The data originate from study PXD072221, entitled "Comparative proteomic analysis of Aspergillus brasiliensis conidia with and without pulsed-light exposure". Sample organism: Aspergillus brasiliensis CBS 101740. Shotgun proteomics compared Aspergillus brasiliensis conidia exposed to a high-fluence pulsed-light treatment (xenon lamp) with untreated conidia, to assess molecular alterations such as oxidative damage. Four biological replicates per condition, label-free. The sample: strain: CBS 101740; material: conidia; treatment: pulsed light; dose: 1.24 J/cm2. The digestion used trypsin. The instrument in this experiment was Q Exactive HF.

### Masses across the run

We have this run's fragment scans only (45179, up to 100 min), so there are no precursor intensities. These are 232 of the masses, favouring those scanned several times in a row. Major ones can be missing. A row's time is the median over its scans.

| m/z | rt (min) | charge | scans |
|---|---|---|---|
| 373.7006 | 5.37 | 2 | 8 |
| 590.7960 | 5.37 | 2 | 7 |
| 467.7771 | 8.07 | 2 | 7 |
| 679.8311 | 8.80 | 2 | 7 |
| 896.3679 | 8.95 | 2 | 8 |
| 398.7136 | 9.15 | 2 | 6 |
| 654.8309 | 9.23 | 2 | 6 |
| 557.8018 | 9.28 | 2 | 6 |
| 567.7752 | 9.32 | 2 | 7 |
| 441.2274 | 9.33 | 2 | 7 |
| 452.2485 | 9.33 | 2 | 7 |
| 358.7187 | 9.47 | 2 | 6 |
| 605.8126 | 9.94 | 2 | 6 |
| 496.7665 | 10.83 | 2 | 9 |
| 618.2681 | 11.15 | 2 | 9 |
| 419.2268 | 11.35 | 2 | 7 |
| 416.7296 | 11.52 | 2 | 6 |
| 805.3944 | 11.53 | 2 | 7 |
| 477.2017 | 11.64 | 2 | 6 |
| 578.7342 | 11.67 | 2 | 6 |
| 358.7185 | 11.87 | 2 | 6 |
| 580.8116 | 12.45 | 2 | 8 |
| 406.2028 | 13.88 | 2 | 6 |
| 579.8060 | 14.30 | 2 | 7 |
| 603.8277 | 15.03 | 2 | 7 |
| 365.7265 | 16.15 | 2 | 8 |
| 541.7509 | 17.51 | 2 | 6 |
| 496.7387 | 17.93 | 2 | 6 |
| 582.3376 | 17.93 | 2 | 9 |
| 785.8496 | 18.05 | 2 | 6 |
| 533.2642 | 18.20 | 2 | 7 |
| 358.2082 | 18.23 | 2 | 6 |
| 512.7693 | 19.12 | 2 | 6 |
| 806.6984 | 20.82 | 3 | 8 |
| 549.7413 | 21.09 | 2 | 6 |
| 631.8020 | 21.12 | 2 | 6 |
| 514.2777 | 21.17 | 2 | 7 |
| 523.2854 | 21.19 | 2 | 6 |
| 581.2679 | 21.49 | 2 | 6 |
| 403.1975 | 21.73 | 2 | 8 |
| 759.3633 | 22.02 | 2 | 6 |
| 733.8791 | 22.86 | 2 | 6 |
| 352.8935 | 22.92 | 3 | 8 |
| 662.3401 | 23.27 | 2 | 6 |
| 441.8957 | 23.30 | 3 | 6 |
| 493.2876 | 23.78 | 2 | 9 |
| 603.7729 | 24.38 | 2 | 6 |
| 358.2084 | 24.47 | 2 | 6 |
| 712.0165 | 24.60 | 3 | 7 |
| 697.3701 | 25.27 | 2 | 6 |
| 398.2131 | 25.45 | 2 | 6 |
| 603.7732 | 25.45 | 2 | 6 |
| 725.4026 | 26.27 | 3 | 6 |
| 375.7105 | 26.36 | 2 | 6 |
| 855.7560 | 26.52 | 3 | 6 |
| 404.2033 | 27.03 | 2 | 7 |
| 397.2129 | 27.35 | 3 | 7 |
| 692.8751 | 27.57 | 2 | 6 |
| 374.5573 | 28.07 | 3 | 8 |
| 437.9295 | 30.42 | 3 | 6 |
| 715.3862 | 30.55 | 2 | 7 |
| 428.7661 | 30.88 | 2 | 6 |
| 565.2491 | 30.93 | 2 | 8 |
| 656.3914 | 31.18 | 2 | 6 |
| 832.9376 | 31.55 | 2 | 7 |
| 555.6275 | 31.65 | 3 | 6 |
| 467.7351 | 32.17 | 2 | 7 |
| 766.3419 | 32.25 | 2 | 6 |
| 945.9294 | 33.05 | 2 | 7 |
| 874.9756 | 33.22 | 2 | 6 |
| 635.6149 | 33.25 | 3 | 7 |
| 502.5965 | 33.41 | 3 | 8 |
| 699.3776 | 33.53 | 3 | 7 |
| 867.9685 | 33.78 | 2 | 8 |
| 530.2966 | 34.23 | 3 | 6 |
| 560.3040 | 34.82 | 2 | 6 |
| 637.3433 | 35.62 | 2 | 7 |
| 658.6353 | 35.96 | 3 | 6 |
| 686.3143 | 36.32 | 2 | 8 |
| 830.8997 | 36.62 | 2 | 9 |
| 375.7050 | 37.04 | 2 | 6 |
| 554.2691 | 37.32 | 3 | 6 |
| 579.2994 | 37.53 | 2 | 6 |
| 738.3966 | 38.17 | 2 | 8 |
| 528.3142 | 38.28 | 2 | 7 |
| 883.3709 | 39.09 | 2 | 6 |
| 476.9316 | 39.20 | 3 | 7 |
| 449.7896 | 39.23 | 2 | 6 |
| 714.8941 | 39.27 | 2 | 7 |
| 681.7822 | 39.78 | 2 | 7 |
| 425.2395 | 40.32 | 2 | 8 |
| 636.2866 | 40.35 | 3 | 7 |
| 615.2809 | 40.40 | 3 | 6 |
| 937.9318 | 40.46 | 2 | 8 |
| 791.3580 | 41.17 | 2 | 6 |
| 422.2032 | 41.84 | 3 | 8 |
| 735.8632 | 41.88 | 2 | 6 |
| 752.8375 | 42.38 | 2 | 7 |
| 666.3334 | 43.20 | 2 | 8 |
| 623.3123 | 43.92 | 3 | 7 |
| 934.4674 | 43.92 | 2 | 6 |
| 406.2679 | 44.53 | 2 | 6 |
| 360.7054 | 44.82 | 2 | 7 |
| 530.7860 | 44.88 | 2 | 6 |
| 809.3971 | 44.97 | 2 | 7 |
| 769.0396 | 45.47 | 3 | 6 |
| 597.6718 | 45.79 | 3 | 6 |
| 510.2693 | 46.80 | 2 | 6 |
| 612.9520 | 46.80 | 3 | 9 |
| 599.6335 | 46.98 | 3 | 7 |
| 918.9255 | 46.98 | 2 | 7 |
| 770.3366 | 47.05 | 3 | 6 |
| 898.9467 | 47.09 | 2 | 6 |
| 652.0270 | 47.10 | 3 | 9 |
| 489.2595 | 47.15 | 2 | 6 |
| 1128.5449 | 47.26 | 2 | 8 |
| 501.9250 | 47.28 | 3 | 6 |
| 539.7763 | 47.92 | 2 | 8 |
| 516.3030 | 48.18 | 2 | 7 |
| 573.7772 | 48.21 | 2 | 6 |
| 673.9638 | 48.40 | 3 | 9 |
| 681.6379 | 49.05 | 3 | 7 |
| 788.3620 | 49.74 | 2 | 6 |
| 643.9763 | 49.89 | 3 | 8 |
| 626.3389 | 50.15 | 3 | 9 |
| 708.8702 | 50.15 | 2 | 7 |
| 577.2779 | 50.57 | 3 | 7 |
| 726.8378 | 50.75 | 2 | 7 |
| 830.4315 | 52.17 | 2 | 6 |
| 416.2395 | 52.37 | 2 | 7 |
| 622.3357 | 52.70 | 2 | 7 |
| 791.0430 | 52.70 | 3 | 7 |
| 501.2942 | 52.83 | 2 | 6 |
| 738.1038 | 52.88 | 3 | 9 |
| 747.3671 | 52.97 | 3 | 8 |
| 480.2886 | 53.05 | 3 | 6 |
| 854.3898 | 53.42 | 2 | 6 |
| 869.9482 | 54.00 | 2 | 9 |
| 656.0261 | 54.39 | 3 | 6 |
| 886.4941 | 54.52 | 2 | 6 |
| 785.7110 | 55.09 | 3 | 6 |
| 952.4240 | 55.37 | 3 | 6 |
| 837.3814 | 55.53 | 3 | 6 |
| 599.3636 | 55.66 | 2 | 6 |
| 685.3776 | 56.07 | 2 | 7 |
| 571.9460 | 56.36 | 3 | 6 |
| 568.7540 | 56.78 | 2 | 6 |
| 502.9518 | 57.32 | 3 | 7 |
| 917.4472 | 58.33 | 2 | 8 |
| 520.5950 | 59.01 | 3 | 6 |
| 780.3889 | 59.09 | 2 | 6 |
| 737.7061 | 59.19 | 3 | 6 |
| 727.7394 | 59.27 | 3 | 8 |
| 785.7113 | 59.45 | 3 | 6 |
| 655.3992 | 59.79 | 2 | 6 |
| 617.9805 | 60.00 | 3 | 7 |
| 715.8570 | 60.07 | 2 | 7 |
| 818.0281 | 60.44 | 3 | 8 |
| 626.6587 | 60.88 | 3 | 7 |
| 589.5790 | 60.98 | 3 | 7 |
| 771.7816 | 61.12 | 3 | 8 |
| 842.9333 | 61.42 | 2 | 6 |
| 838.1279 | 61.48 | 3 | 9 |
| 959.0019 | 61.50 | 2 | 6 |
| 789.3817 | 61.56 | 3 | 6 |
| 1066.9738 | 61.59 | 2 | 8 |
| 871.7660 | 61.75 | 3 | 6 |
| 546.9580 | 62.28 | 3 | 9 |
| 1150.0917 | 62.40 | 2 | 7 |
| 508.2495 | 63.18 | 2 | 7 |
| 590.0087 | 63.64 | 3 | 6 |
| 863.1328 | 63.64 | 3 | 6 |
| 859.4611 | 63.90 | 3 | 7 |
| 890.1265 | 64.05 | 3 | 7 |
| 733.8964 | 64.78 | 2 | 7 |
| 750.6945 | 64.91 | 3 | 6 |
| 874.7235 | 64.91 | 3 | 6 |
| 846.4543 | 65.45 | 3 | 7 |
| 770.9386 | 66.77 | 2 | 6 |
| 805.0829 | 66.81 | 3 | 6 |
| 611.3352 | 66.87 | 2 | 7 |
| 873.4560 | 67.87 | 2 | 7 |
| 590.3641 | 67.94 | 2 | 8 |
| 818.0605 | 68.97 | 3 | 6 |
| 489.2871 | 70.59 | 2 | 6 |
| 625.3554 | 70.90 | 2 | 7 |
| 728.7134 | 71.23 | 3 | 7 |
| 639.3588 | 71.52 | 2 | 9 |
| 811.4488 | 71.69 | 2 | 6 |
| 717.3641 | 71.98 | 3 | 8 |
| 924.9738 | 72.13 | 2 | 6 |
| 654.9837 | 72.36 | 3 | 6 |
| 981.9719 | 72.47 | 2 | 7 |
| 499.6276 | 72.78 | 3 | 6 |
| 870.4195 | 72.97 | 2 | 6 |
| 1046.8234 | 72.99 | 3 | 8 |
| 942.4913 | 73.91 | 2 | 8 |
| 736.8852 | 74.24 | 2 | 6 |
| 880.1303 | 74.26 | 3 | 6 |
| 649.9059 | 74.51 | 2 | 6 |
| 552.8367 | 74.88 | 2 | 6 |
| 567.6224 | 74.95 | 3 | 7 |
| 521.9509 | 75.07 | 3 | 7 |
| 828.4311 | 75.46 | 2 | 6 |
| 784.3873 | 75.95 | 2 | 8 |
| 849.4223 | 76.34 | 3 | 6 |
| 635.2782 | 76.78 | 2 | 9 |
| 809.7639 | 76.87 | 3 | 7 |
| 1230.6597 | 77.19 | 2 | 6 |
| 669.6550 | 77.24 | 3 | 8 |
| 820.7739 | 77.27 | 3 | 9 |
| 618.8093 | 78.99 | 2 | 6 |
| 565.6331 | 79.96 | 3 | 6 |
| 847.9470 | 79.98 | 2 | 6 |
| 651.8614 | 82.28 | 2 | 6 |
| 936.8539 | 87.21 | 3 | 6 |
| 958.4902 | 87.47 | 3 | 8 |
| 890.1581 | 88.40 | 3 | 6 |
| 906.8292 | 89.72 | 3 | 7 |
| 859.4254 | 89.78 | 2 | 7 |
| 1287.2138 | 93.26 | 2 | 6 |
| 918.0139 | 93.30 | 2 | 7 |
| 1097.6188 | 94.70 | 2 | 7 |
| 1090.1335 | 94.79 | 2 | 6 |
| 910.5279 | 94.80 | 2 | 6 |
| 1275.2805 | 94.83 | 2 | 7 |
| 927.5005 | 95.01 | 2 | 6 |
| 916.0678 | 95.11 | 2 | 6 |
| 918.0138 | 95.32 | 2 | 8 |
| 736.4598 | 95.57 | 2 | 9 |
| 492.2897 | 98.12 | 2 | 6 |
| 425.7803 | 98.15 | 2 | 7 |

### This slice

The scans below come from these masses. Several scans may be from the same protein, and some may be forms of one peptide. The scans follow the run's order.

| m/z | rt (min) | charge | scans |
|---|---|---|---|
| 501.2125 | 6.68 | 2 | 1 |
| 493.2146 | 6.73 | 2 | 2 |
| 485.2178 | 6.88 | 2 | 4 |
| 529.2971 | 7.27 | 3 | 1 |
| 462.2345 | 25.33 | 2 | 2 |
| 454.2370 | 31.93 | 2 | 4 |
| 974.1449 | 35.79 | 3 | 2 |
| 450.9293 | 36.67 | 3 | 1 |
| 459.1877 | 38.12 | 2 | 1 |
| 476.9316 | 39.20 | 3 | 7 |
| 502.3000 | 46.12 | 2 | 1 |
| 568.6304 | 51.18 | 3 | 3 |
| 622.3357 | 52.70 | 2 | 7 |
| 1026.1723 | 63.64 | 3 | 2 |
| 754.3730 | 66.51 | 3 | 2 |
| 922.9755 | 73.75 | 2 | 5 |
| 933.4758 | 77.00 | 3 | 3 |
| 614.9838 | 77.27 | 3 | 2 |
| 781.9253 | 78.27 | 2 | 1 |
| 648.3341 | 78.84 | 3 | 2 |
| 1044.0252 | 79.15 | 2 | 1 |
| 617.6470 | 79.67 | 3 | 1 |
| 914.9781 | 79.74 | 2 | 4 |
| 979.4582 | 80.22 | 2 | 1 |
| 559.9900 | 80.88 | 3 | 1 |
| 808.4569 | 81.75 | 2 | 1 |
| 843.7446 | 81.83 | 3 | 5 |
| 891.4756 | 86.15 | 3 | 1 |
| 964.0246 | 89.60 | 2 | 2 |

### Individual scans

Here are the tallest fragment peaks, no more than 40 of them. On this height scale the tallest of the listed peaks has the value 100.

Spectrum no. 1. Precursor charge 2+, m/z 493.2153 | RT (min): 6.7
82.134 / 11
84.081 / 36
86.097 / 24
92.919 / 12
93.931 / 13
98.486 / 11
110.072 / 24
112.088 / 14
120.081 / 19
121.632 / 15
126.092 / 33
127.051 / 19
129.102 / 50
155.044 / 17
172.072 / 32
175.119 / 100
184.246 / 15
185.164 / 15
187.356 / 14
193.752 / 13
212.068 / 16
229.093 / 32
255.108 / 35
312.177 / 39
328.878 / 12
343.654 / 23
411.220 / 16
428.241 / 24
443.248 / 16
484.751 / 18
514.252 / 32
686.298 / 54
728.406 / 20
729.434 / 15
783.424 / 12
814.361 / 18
Assignments:
immonium H: 110.072
immonium R-NH3: 112.088
b(2)-NH3: 155.044
b(2): 172.072
y(1): 175.119
b(3)-NH3: 212.068
b(3): 229.093
y(2): 312.177
y(5)^2: 343.654
y(3): 514.252
y(5): 686.298
y(7): 814.361
Top candidate: GNGAGDW[Oxidation]HR, probability 0.75
From: Uncharacterized protein (ASPBRDRAFT_179032, A0A1L9UH85), if the peptide is right

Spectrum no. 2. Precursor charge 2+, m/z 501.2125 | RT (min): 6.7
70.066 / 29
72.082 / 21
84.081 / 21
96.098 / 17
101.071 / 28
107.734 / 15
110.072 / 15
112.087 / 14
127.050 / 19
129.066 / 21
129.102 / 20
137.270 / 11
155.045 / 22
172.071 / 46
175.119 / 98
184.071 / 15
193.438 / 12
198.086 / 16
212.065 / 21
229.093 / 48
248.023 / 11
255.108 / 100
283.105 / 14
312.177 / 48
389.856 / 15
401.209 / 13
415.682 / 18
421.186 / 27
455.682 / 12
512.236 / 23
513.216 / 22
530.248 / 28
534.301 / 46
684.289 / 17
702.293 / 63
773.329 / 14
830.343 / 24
Assignments:
internal-GA-CO: 101.071
immonium H: 110.072
immonium R-NH3: 112.087
internal-GA: 129.066
b(2)-NH3: 155.045
b(2): 172.071
y(1): 175.119
b(3)-NH3: 212.065
b(3): 229.093
b(4)-NH3: 283.105
y(2): 312.177
y(7)^2: 415.682
y(3)-H2O: 512.236
y(3)-NH3: 513.216
y(3): 530.248
y(5)-H2O: 684.289
y(5): 702.293
y(6): 773.329
y(7): 830.343
Top candidate: GNGAGDW[Dioxidation]HR, probability 0.90
From: Uncharacterized protein (ASPBRDRAFT_179032, A0A1L9UH85)

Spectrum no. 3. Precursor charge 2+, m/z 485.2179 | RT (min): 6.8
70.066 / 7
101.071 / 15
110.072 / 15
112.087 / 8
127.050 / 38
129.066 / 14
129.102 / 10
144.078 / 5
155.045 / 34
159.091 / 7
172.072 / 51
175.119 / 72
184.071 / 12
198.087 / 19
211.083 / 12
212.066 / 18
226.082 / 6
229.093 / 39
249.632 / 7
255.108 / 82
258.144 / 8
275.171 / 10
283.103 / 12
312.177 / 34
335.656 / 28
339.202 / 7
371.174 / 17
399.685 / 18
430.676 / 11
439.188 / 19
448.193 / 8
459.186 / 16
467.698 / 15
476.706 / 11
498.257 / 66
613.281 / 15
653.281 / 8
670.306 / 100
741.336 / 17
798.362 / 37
Relative to scan 2, this peptide measures about 31.99 Da lighter. Shared peaks include that scan's b(2), b(3), y(1) and y(2). Moved by the same mass, divided by the ion's charge: that scan's y(3) to 498.257, y(5) to 670.306, y(6) to 741.336, y(7) to 798.362, y(7)^2 to 399.685.
Assignments:
internal-GA-CO: 101.071
immonium H: 110.072
immonium R-NH3: 112.087
internal-GA: 129.066
a(2): 144.078
b(2)-NH3: 155.045
immonium W: 159.091
b(2): 172.072
y(1): 175.119
b(3)-H2O: 211.083
b(3)-NH3: 212.066
b(3): 229.093
b(4)-NH3: 283.103
y(2): 312.177
y(5)^2: 335.656
y(6)^2: 371.174
y(7)^2: 399.685
y(8)-NH3^2: 448.193
precursor-NH3^2: 476.706
y(3): 498.257
y(4): 613.281
y(5)-NH3: 653.281
y(5): 670.306
y(6): 741.336
y(7): 798.362
Top candidate: GNGAGDWHR, probability 0.99
From: Uncharacterized protein (ASPBRDRAFT_179032, A0A1L9UH85)

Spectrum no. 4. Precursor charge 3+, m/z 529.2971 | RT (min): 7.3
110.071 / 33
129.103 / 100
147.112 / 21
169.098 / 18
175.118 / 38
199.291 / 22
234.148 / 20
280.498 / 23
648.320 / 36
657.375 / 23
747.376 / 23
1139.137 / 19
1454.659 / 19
Assignments:
b(2)^2: 129.103
y(1): 147.112
y(2): 234.148
y(6): 648.320
y(7): 747.376
Top candidate: KKKPEEVVAVEDSK, probability 0.90
From: HAD superfamily hydrolase (ASPBRDRAFT_78135, A0A1L9U8F8)

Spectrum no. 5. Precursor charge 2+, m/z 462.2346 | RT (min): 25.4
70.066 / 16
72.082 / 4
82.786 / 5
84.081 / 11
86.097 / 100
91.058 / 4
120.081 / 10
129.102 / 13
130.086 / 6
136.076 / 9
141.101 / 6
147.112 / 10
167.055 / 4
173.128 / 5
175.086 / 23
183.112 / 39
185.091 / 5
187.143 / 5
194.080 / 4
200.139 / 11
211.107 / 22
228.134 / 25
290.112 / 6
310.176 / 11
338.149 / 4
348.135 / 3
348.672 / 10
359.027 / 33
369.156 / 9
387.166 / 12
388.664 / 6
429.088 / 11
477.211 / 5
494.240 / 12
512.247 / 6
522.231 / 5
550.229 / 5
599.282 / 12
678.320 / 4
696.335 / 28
Assignments:
immonium P: 70.066
immonium K-NH3: 84.081
immonium L/I: 86.097
y(1)-H2O: 129.102
y(1)-NH3: 130.086
immonium Y: 136.076
y(1): 147.112
internal-PS: 185.091
a(2): 200.139
b(2)-NH3: 211.107
b(2): 228.134
internal-SW[Oxidation]: 290.112
y(2): 310.176
y(5)^2: 348.672
internal-PSW[Oxidation]-H2O: 369.156
internal-PSW[Oxidation]: 387.166
y(3)-H2O: 494.240
y(3): 512.247
internal-PSW[Oxidation]Y: 550.229
y(4): 599.282
y(5)-H2O: 678.320
y(5): 696.335
Top candidate: LNPSW[Oxidation]YK, probability 0.90
From: Uncharacterized protein (ASPBRDRAFT_179032, A0A1L9UH85)

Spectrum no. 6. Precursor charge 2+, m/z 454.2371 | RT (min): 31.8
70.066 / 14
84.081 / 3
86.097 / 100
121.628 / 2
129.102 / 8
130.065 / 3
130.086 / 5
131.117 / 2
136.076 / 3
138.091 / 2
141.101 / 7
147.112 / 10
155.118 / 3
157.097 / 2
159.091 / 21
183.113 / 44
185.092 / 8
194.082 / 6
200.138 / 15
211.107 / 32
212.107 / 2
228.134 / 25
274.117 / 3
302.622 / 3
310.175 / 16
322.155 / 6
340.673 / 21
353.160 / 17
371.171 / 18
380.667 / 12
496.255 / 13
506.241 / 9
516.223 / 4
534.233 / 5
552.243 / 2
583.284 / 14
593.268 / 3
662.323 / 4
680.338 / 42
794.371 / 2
Compared with scan 5, this peptide measures about 16.00 Da lighter. Recurring here: scan 5's b(2), y(1) and y(2). Moved by the same mass, divided by the ion's charge: that scan's y(3) to 496.255, y(4) to 583.284, y(5) to 680.338, y(5)^2 to 340.673.
Assignments:
immonium P: 70.066
immonium K-NH3: 84.081
immonium L/I: 86.097
y(1)-H2O: 129.102
y(1)-NH3: 130.086
immonium Y: 136.076
y(1): 147.112
internal-PS-CO: 157.097
immonium W: 159.091
internal-PS: 185.092
a(2): 200.138
b(2)-NH3: 211.107
b(2): 228.134
internal-SW: 274.117
y(2): 310.175
y(5)^2: 340.673
internal-PSW-H2O: 353.160
internal-PSW: 371.171
y(3): 496.255
internal-PSWY: 534.233
y(4): 583.284
y(5)-H2O: 662.323
y(5): 680.338
Top candidate: LNPSWYK, probability 0.99
From: Uncharacterized protein (ASPBRDRAFT_179032, A0A1L9UH85)

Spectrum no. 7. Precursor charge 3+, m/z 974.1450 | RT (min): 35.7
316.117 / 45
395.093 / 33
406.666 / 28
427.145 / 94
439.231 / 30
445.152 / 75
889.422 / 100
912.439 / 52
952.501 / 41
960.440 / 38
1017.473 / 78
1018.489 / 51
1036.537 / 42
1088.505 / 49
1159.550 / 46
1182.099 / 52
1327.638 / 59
Assignments:
b(3): 316.117
b(4)-H2O: 427.145
b(4): 445.152
y(9): 889.422
b(8): 912.439
y(10): 960.440
y(11): 1017.473
y(12): 1088.505
y(13): 1159.550
y(24)^2: 1182.099
y(15): 1327.638
Top candidate: [Acetyl]-ADSELPTRPKPEETPAAAGAPAEGAETSK, probability 0.90
From: Aspartate--tRNA ligase, cytoplasmic (ASPBRDRAFT_123323, A0A1L9ULU7)

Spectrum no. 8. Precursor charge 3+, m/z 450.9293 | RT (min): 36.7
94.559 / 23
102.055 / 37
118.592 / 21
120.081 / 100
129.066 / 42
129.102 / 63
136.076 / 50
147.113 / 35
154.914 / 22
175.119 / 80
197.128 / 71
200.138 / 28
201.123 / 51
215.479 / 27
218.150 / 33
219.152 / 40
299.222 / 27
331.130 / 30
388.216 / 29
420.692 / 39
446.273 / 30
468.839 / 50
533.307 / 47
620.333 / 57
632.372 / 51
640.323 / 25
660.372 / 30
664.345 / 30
Assignments:
immonium Y: 136.076
y(1): 175.119
y(4): 446.273
b(5): 533.307
y(6): 620.333
b(6): 632.372
Top candidate: KYGLAVVSSSALR, probability 0.90
From: HAD superfamily hydrolase (ASPBRDRAFT_78135, A0A1L9U8F8)

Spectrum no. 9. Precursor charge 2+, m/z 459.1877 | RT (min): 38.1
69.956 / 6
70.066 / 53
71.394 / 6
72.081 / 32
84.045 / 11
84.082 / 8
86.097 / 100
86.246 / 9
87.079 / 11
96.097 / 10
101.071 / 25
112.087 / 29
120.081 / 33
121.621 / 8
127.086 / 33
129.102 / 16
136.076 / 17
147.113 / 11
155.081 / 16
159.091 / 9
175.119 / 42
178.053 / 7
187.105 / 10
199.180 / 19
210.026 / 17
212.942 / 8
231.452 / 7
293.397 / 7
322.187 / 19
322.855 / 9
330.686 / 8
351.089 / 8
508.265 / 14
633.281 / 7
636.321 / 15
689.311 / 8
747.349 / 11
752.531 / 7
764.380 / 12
Assignments: no ion series assigned
Top candidate: unassigned

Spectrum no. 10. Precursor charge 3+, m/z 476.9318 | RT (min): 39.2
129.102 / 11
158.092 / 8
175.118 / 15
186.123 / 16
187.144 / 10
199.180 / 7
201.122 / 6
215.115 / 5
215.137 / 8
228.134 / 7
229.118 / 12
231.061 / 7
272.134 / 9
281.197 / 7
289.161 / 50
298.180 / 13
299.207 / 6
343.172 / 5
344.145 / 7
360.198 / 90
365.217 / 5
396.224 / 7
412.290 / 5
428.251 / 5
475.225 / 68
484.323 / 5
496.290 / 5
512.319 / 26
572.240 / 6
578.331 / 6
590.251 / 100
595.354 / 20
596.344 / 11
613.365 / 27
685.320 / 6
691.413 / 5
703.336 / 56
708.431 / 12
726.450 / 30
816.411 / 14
Assignments:
y(1)-NH3: 158.092
y(1): 175.118
b(2): 186.123
internal-TI-CO: 187.144
internal-VT: 201.122
y(2)-NH3: 215.115
internal-TI: 215.137
internal-IN: 228.134
internal-LD: 229.118
internal-DD: 231.061
y(3)-NH3: 272.134
b(3)-H2O: 281.197
y(3): 289.161
b(6)-H2O^2: 298.180
b(3): 299.207
y(4)-NH3: 343.172
internal-LDD: 344.145
y(4): 360.198
b(4)-NH3: 396.224
internal-INVT: 428.251
y(5): 475.225
a(5): 484.323
b(5): 512.319
y(6)-H2O: 572.240
y(6): 590.251
b(6)-H2O: 595.354
b(6)-NH3: 596.344
b(6): 613.365
y(7)-H2O: 685.320
y(7): 703.336
b(7): 726.450
y(8): 816.411
Top candidate: GKINVTILDDAGGR, probability 0.99
From: Uncharacterized protein (ASPBRDRAFT_179032, A0A1L9UH85)

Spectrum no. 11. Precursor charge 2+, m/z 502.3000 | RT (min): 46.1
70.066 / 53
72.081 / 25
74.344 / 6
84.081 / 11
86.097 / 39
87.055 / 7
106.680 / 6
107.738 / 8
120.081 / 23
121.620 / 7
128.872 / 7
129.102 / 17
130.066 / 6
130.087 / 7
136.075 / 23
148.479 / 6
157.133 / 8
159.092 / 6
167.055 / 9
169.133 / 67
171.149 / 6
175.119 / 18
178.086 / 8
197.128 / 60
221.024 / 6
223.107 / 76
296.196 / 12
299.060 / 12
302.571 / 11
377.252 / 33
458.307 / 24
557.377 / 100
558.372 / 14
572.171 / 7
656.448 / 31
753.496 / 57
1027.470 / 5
Assignments:
immonium P: 70.066
immonium V: 72.081
immonium L/I: 86.097
immonium Y: 136.075
internal-PV-CO: 169.133
y(1): 175.119
internal-PV: 197.128
a(2): 223.107
internal-PVV: 296.196
y(7)^2: 377.252
y(4): 458.307
y(5): 557.377
y(6): 656.448
y(7): 753.496
Top candidate: SYPVVVLAR, probability 0.95
From: Oxidoreductase (ASPBRDRAFT_202264, A0A1L9UZY0)

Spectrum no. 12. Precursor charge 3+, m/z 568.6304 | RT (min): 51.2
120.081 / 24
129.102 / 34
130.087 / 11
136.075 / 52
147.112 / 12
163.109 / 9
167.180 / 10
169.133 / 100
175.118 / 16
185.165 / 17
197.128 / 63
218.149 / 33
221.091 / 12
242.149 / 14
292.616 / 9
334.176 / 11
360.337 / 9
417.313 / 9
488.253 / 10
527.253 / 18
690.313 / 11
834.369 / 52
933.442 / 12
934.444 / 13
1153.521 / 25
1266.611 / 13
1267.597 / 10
Assignments:
y(1)-H2O: 129.102
y(1)-NH3: 130.087
immonium Y: 136.075
y(1): 147.112
internal-PV-CO: 169.133
internal-PV: 197.128
y(2): 218.149
internal-GY: 221.091
b(3): 242.149
internal-IGY: 334.176
y(5): 527.253
y(6): 690.313
y(8): 834.369
y(9): 933.442
y(9) iso1: 934.444
y(11): 1153.521
y(12): 1266.611
Top candidate: AGIPVIGYVGSYHGDAK, probability 0.99
From: HAD superfamily hydrolase (ASPBRDRAFT_78135, A0A1L9U8F8)

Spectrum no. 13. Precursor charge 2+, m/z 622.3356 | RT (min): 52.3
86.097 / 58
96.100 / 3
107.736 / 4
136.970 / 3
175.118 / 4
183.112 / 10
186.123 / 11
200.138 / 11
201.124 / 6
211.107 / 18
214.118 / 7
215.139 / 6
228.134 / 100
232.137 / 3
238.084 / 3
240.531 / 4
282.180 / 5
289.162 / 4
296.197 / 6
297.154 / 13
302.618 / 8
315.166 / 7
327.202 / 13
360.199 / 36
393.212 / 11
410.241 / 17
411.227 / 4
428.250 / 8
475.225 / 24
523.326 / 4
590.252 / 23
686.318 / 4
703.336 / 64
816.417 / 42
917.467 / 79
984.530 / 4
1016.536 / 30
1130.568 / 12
Against scan 10, this peptide measures about 185.12 Da lighter. Recurring here: scan 10's y(1), y(3), y(4), y(5), y(6), y(7) and y(8). Shifted by that mass: that scan's b(5) to 327.202 (b(3) here), b(6) to 428.250 (b(4) here).
Assignments:
immonium L/I: 86.097
y(1): 175.118
internal-VT-H2O: 183.112
internal-NV-CO: 186.123
a(2): 200.138
internal-VT: 201.124
b(2)-NH3: 211.107
internal-NV: 214.118
internal-TI: 215.139
b(2): 228.134
y(2): 232.137
y(3): 289.162
internal-NVT-H2O: 297.154
internal-NVT: 315.166
b(3): 327.202
y(4): 360.199
b(4)-H2O: 410.241
b(4)-NH3: 411.227
b(4): 428.250
y(5): 475.225
b(5)-H2O: 523.326
y(6): 590.252
y(7): 703.336
y(8): 816.417
y(9): 917.467
y(10): 1016.536
y(11): 1130.568
Top candidate: INVTILDDAGGR, probability 0.99
From: Uncharacterized protein (ASPBRDRAFT_179032, A0A1L9UH85)

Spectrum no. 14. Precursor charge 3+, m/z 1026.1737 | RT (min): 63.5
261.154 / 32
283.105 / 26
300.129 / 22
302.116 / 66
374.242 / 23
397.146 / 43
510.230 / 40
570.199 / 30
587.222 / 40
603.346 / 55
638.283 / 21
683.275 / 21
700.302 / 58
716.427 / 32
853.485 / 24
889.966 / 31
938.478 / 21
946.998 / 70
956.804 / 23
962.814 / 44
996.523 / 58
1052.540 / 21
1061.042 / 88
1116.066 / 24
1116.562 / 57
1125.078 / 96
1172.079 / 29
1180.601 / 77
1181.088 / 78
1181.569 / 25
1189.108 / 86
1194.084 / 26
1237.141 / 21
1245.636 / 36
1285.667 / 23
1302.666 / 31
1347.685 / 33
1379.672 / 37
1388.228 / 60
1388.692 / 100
Assignments:
y(2): 261.154
internal-QGN: 300.129
b(2): 302.116
y(3): 374.242
b(5)-NH3: 570.199
b(5): 587.222
y(5): 603.346
b(6)-NH3: 683.275
b(6): 700.302
y(6): 716.427
y(7): 853.485
y(14)^2: 889.966
y(15)-NH3^2: 938.478
y(15)^2: 946.998
y(16)^2: 996.523
y(17)-NH3^2: 1052.540
y(17)^2: 1061.042
y(18)-H2O^2: 1116.066
y(18)-NH3^2: 1116.562
y(18)^2: 1125.078
y(19)-NH3^2: 1180.601
y(19)^2: 1189.108
y(20)-NH3^2: 1237.141
y(20)^2: 1245.636
y(21)^2: 1302.666
y(11): 1347.685
y(23)-NH3^2: 1379.672
Top candidate: [Acetyl]-MQGNNLQQEVNFQRPYYAHLTQLNK, probability 0.99
From: Uncharacterized protein (ASPBRDRAFT_179032, A0A1L9UH85)

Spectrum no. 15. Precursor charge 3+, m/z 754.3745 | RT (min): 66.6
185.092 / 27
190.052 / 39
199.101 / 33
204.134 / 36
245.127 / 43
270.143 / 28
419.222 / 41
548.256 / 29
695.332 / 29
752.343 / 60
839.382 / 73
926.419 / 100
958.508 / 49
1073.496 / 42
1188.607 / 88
Assignments:
y(2): 204.134
internal-PF: 245.127
y(4): 419.222
y(5): 548.256
y(6): 695.332
y(7): 752.343
y(8): 839.382
y(9): 926.419
b(8): 958.508
y(10): 1073.496
b(10): 1188.607
Top candidate: KPFLELTETEFSSGFESQGK, probability 0.90
From: Oxidoreductase (ASPBRDRAFT_202264, A0A1L9UZY0)

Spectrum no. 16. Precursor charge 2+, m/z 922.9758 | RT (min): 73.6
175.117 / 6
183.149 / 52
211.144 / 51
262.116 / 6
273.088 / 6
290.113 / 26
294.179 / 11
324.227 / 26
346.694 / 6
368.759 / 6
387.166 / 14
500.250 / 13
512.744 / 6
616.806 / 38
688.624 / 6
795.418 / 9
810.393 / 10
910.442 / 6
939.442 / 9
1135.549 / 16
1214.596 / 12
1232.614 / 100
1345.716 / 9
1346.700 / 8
Assignments:
internal-PI-CO: 183.149
internal-PI: 211.144
a(2): 262.116
b(2): 290.113
y(2): 294.179
internal-PIL: 324.227
b(3): 387.166
b(4): 500.250
y(11)^2: 616.806
y(7): 795.418
y(8): 910.442
y(10): 1135.549
y(11)-H2O: 1214.596
y(11): 1232.614
y(12): 1345.716
Top candidate: SW[Oxidation]PILPPQDTSLAEFK, probability 0.75
From: Uncharacterized protein (ASPBRDRAFT_179032, A0A1L9UH85), if the peptide is right

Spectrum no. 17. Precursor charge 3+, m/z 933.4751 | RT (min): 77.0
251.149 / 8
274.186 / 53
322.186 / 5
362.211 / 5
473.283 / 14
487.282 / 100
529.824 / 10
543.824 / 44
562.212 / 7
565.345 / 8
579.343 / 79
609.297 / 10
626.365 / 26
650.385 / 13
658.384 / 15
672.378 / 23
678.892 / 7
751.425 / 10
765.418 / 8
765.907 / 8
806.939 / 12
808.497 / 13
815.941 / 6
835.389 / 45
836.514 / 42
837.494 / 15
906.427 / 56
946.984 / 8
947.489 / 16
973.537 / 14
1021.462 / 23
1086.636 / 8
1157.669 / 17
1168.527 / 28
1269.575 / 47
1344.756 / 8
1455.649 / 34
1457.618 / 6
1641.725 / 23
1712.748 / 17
Assignments:
internal-IH: 251.149
y(2): 274.186
internal-HLA: 322.186
b(6)^2: 362.211
b(8)^2: 487.282
b(9)^2: 543.824
internal-PEGYD: 562.212
b(10)^2: 579.343
y(5): 609.297
b(5): 626.365
b(11)^2: 672.378
b(12)^2: 765.418
b(13)-H2O^2: 806.939
b(13)^2: 815.941
y(7): 835.389
y(8): 906.427
b(15)^2: 946.984
b(15)^2 iso1: 947.489
y(9): 1021.462
b(9): 1086.636
b(10): 1157.669
y(10): 1168.527
y(11): 1269.575
y(12): 1455.649
y(13): 1641.725
y(14): 1712.748
Top candidate: IREVQPIHLAWWTFDAPEGYDVR, probability 0.99
From: Uncharacterized protein (ASPBRDRAFT_179032, A0A1L9UH85)

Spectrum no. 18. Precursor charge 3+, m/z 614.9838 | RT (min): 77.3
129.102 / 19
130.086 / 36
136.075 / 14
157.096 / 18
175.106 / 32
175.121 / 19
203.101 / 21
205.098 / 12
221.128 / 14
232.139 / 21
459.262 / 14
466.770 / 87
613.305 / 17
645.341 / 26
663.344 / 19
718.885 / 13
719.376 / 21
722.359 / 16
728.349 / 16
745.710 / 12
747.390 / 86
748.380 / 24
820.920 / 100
Assignments:
immonium Y: 136.075
a(2): 175.106
y(1): 175.121
b(2): 203.101
internal-FG: 205.098
y(7)^2: 466.770
y(10)^2: 645.341
y(5): 663.344
y(11)^2: 718.885
y(12)^2: 747.390
y(13)^2: 820.920
Top candidate: TTFGFELDLRPYVER, probability 0.99
From: Oxidoreductase (ASPBRDRAFT_202264, A0A1L9UZY0)

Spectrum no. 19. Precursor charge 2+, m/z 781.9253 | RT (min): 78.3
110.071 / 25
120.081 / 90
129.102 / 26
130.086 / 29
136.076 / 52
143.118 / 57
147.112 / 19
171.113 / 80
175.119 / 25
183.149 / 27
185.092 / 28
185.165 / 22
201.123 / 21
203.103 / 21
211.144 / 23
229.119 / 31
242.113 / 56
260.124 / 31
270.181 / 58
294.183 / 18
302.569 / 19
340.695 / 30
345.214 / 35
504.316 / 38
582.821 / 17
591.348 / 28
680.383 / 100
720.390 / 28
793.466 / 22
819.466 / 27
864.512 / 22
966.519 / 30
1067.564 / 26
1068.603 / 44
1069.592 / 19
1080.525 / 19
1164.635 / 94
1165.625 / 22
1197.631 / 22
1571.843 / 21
Assignments:
immonium F: 120.081
y(1)-H2O: 129.102
y(1)-NH3: 130.086
a(2): 143.118
y(1): 147.112
b(2): 171.113
internal-PL-CO: 183.149
internal-SP: 185.092
internal-VE-CO: 201.123
internal-PL: 211.144
internal-VE: 229.119
b(3): 270.181
y(2): 294.183
y(4): 504.316
y(10)^2: 582.821
y(5): 591.348
y(6): 720.390
y(7): 819.466
y(8): 966.519
y(9): 1067.564
y(10): 1164.635
Top candidate: GIVEPTFVESPLFK, probability 0.99
From: Malate dehydrogenase (ASPBRDRAFT_29325, A0A1L9ULA4)

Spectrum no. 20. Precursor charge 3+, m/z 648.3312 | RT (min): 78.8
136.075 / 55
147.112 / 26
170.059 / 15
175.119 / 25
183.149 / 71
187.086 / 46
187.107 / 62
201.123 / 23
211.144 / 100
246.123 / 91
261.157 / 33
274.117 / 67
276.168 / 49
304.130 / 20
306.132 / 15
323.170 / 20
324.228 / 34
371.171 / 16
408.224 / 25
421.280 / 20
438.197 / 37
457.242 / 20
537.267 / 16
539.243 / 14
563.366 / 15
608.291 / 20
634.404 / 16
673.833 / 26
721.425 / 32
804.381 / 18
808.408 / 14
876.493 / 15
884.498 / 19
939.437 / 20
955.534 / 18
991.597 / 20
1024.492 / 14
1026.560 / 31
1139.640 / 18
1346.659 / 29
Assignments:
a(2): 246.123
y(2): 261.157
b(2): 274.117
internal-PPQ: 323.170
internal-PIL: 324.228
b(3): 371.171
y(3): 408.224
internal-PILP: 421.280
internal-PPQD: 438.197
y(4): 537.267
internal-PPQDT: 539.243
y(12)^2: 673.833
y(9): 1024.492
y(12): 1346.659
Top candidate: SWPILPPQDTSLAEFKN, probability 0.98
From: Uncharacterized protein (ASPBRDRAFT_179032, A0A1L9UH85)

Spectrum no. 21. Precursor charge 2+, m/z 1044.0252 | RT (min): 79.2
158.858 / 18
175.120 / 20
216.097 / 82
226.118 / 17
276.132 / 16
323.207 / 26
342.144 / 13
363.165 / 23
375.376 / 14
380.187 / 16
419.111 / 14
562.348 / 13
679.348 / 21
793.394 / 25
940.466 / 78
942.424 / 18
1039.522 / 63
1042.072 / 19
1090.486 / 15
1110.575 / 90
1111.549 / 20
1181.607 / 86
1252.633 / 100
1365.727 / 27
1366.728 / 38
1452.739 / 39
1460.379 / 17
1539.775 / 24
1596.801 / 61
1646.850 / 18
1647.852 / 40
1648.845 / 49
Assignments:
y(1): 175.120
b(2): 216.097
internal-QF: 276.132
b(3): 363.165
y(7): 679.348
y(8): 793.394
y(9): 940.466
y(10): 1039.522
y(11): 1110.575
y(12): 1181.607
y(13): 1252.633
y(14): 1365.727
y(14) iso1: 1366.728
y(15): 1452.739
y(16): 1539.775
y(17): 1596.801
Top candidate: SQFQGSSLAAAVFNSGGGFVR, probability 0.90
From: Oxidoreductase (ASPBRDRAFT_202264, A0A1L9UZY0)

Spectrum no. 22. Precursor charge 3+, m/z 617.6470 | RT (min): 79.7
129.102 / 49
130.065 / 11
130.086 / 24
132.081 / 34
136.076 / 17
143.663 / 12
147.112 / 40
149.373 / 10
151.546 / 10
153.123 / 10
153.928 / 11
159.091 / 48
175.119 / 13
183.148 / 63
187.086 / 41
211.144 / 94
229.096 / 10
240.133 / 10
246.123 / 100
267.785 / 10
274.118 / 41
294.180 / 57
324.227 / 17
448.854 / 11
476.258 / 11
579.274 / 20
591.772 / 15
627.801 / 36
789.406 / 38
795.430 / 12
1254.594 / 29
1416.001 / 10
Assignments:
y(1)-H2O: 129.102
y(1)-NH3: 130.086
y(1): 147.112
immonium W: 159.091
internal-PI-CO: 183.148
internal-PI: 211.144
a(2): 246.123
b(2): 274.118
y(2): 294.180
internal-PIL: 324.227
y(10)^2: 579.274
y(11)^2: 627.801
y(14)^2: 789.406
y(7): 795.430
y(11): 1254.594
Top candidate: SWPILPPQDTSLAEFK, carrying a sodium ion in place of a proton (+21.982 Da) at an undetermined site, probability 0.40
From: Uncharacterized protein (ASPBRDRAFT_179032, A0A1L9UH85), if the peptide is right

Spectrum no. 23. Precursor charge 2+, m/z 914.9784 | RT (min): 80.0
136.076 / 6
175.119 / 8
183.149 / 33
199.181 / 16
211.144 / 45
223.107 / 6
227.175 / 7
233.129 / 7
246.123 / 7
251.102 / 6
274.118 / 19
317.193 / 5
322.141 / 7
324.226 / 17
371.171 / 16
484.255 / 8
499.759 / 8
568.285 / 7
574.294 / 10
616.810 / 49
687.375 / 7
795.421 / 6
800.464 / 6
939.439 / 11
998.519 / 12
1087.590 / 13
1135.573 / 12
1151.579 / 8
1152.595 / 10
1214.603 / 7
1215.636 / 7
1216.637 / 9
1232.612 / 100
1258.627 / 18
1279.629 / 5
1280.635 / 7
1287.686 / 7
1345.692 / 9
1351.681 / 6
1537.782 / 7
Against scan 20, this peptide measures about 114.03 Da lighter. Recurring here: scan 20's b(2) and b(3). Moved by the same mass, divided by the ion's charge: that scan's y(12) to 1232.612 (y(11) here), y(12)^2 to 616.810 (y(11)^2 here).
Assignments:
internal-PI-CO: 183.149
internal-IL-CO: 199.181
internal-PI: 211.144
internal-IL: 227.175
a(2): 246.123
b(2): 274.118
internal-PIL: 324.226
b(3): 371.171
b(4): 484.255
y(10)^2: 568.285
y(11)^2: 616.810
y(7): 795.421
b(10): 1135.573
y(11)-H2O: 1214.603
y(11): 1232.612
y(12): 1345.692
Top candidate: SWPILPPQDTSLAEFK, probability 0.90
From: Uncharacterized protein (ASPBRDRAFT_179032, A0A1L9UH85)

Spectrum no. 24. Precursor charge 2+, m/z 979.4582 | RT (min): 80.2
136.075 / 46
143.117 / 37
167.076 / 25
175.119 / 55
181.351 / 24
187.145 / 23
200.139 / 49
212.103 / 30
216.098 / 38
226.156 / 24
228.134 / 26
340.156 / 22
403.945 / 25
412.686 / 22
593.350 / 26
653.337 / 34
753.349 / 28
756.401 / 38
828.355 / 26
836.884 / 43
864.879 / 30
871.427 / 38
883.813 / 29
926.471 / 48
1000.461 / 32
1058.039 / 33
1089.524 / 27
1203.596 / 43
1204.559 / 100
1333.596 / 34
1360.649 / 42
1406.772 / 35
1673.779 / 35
Assignments:
immonium Y: 136.075
a(2): 143.117
y(1): 175.119
internal-LN-CO: 200.139
internal-NP: 212.103
internal-LN: 228.134
b(7): 753.349
y(6): 756.401
y(14)-NH3^2: 828.355
y(14)^2: 836.884
y(7): 871.427
y(8): 1000.461
y(10): 1204.559
y(11): 1333.596
Top candidate: GLNPNQEGFEDYLSAFR as its M+1 isotope, probability 0.99
From: Aspartate--tRNA ligase, cytoplasmic (ASPBRDRAFT_123323, A0A1L9ULU7)

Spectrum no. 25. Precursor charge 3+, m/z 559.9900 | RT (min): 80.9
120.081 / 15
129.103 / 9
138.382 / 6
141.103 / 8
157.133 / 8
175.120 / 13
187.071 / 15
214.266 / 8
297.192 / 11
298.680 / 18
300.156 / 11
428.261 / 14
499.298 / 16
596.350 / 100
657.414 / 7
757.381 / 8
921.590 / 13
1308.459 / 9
Assignments:
y(1): 175.120
b(2): 187.071
y(6)^2: 298.680
b(3): 300.156
y(4): 428.261
y(5): 499.298
y(6): 596.350
b(8): 757.381
y(9): 921.590
Top candidate: DALAGSEIVLIPAGVPR, probability 0.90
From: Malate dehydrogenase (ASPBRDRAFT_29325, A0A1L9ULA4)

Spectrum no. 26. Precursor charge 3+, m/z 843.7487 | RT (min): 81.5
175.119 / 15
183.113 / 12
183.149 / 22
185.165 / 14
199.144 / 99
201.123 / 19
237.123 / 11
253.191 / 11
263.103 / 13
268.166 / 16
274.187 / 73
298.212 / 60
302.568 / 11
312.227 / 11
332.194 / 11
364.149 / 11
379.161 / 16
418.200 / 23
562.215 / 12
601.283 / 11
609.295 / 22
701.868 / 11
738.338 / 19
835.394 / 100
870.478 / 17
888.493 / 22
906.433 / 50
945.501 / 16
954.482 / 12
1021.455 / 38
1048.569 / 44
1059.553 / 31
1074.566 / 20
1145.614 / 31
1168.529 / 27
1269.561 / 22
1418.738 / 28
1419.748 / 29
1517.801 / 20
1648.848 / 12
Relative to scan 17, this peptide measures about 269.18 Da lighter. The peaks in common include that scan's y(2), y(5), y(7), y(8), y(9), y(10) and y(11). Shifted by that mass: scan 17's b(10) to 888.493 (b(8) here).
Assignments:
y(1): 175.119
a(2): 201.123
internal-FD: 263.103
y(2): 274.187
internal-TFD: 364.149
y(7)^2: 418.200
internal-PEGYD: 562.215
y(5): 609.295
y(6): 738.338
y(7): 835.394
b(8)-H2O: 870.478
b(8): 888.493
y(8): 906.433
y(9): 1021.455
b(9): 1074.566
y(10): 1168.529
y(11): 1269.561
Top candidate: EVQPIHLAWWTFDAPEGYDVR, probability 0.99
From: Uncharacterized protein (ASPBRDRAFT_179032, A0A1L9UH85)

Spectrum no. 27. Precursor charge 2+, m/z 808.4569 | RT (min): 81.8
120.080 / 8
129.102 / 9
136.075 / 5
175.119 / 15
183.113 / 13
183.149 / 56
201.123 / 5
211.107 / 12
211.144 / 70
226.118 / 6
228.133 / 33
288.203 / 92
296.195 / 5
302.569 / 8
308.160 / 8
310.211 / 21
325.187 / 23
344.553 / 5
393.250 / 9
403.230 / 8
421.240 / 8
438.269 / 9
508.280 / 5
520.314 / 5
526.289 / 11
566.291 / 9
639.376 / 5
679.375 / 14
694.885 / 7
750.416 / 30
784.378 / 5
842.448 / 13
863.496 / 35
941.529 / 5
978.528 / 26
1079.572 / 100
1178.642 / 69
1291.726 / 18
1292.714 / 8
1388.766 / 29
Assignments:
immonium Y: 136.075
y(1): 175.119
internal-VT-H2O: 183.113
internal-PL-CO: 183.149
internal-VT: 201.123
b(2)-NH3: 211.107
internal-PL: 211.144
b(2): 228.133
y(2): 288.203
b(3)-NH3: 308.160
internal-PLV: 310.211
b(3): 325.187
y(3): 403.230
b(4)-NH3: 421.240
b(4): 438.269
b(5)-NH3: 520.314
internal-PLVTD: 526.289
y(4): 566.291
y(5): 679.375
y(12)^2: 694.885
y(6): 750.416
y(7): 863.496
y(8): 978.528
y(9): 1079.572
y(10): 1178.642
y(11): 1291.726
y(12): 1388.766
Top candidate: LNPLVTDLALYDIR, probability 0.99
From: Malate dehydrogenase (ASPBRDRAFT_29325, A0A1L9ULA4)

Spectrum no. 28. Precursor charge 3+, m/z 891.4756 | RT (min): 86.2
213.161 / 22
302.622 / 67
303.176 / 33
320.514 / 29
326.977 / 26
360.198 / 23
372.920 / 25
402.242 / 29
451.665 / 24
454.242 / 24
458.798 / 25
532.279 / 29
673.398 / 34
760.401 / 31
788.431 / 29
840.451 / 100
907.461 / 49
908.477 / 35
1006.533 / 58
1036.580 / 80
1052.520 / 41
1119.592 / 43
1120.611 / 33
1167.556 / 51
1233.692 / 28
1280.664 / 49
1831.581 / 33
Assignments:
y(2): 303.176
y(3): 402.242
internal-PVWA: 454.242
y(6): 673.398
y(7): 788.431
b(7): 840.451
y(16)-NH3^2: 908.477
b(9): 1036.580
y(9): 1052.520
y(10): 1167.556
y(11): 1280.664
Top candidate: RQLDDLVPVWAVLDYTDSALVQR, probability 0.90
From: ACT domain-containing protein (ASPBRDRAFT_44276, A0A1L9UI57)

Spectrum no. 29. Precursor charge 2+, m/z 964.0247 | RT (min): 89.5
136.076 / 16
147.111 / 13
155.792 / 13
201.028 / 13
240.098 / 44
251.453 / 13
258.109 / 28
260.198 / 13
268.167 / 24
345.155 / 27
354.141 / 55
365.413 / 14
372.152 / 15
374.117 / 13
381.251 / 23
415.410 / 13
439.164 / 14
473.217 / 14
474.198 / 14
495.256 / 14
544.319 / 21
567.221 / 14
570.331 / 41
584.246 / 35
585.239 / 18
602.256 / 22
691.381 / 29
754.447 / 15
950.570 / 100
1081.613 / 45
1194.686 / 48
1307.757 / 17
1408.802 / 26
Assignments: no ion series assigned
Top candidate: not identified

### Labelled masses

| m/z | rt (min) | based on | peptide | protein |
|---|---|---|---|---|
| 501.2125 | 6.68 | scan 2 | GNGAGDW[Dioxidation]HR | Uncharacterized protein (A0A1L9UH85) |
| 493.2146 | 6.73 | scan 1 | GNGAGDW[Oxidation]HR (uncertain) | Uncharacterized protein (A0A1L9UH85), if the peptide is right |
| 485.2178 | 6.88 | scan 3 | GNGAGDWHR | Uncharacterized protein (A0A1L9UH85) |
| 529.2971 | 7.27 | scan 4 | KKKPEEVVAVEDSK | HAD superfamily hydrolase (A0A1L9U8F8) |
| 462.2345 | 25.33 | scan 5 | LNPSW[Oxidation]YK | Uncharacterized protein (A0A1L9UH85) |
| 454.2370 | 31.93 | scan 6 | LNPSWYK | Uncharacterized protein (A0A1L9UH85) |
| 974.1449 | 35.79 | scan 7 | [Acetyl]-ADSELPTRPKPEETPAAAGAPAEGAETSK | Aspartate--tRNA ligase, cytoplasmic (A0A1L9ULU7) |
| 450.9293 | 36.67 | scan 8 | KYGLAVVSSSALR | HAD superfamily hydrolase (A0A1L9U8F8) |
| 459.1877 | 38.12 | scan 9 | no label | - |
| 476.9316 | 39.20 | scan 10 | GKINVTILDDAGGR | Uncharacterized protein (A0A1L9UH85) |
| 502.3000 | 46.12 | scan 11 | SYPVVVLAR | Oxidoreductase (A0A1L9UZY0) |
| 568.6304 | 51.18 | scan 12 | AGIPVIGYVGSYHGDAK | HAD superfamily hydrolase (A0A1L9U8F8) |
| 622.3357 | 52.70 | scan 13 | INVTILDDAGGR | Uncharacterized protein (A0A1L9UH85) |
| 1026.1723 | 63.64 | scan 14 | [Acetyl]-MQGNNLQQEVNFQRPYYAHLTQLNK | Uncharacterized protein (A0A1L9UH85) |
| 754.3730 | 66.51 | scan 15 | KPFLELTETEFSSGFESQGK | Oxidoreductase (A0A1L9UZY0) |
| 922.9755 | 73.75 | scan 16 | SW[Oxidation]PILPPQDTSLAEFK (uncertain) | Uncharacterized protein (A0A1L9UH85), if the peptide is right |
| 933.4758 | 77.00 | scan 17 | IREVQPIHLAWWTFDAPEGYDVR | Uncharacterized protein (A0A1L9UH85) |
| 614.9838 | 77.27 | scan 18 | TTFGFELDLRPYVER | Oxidoreductase (A0A1L9UZY0) |
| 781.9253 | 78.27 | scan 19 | GIVEPTFVESPLFK | Malate dehydrogenase (A0A1L9ULA4) |
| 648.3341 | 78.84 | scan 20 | SWPILPPQDTSLAEFKN | Uncharacterized protein (A0A1L9UH85) |
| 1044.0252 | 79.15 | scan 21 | SQFQGSSLAAAVFNSGGGFVR | Oxidoreductase (A0A1L9UZY0) |
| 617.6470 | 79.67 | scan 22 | SWPILPPQDTSLAEFK plus a sodium ion in place of a proton (+21.982 Da), site not determined (only a guess) | Uncharacterized protein (A0A1L9UH85), if the peptide is right |
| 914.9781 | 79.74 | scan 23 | SWPILPPQDTSLAEFK | Uncharacterized protein (A0A1L9UH85) |
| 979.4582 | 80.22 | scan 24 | GLNPNQEGFEDYLSAFR as its M+1 isotope | Aspartate--tRNA ligase, cytoplasmic (A0A1L9ULU7) |
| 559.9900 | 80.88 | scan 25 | DALAGSEIVLIPAGVPR | Malate dehydrogenase (A0A1L9ULA4) |
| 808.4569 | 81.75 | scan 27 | LNPLVTDLALYDIR | Malate dehydrogenase (A0A1L9ULA4) |
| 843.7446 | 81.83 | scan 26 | EVQPIHLAWWTFDAPEGYDVR | Uncharacterized protein (A0A1L9UH85) |
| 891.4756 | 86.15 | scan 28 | RQLDDLVPVWAVLDYTDSALVQR | ACT domain-containing protein (A0A1L9UI57) |
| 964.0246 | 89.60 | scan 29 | no label | - |

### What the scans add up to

- Scans 2, 3, 5, 6, 10, 13, 14, 17, 20, 23 and 26: 9 peptides of Uncharacterized protein (ASPBRDRAFT_179032, A0A1L9UH85). These scans cover residues 1-34, 63-85, 94-100 and 110-140 of its 141 residues. Scans 1, 16 and 22 may belong here too.
- Scans 4, 8 and 12: 3 peptides of HAD superfamily hydrolase (ASPBRDRAFT_78135, A0A1L9U8F8). These scans cover residues 114-126, 173-186 and 195-211 of its 244 residues.
- Scans 7 and 24: 2 peptides of Aspartate--tRNA ligase, cytoplasmic (ASPBRDRAFT_123323, A0A1L9ULU7). These scans cover residues 2-30 and 502-518 of its 559 residues.
- Scans 11, 15, 18 and 21: 4 peptides of Oxidoreductase (ASPBRDRAFT_202264, A0A1L9UZY0). These scans cover residues 27-35, 76-116 and 230-244 of its 245 residues.
- Scans 19, 25 and 27: 3 peptides of Malate dehydrogenase (ASPBRDRAFT_29325, A0A1L9ULA4). These scans cover residues 45-58, 88-104 and 270-283 of its 340 residues.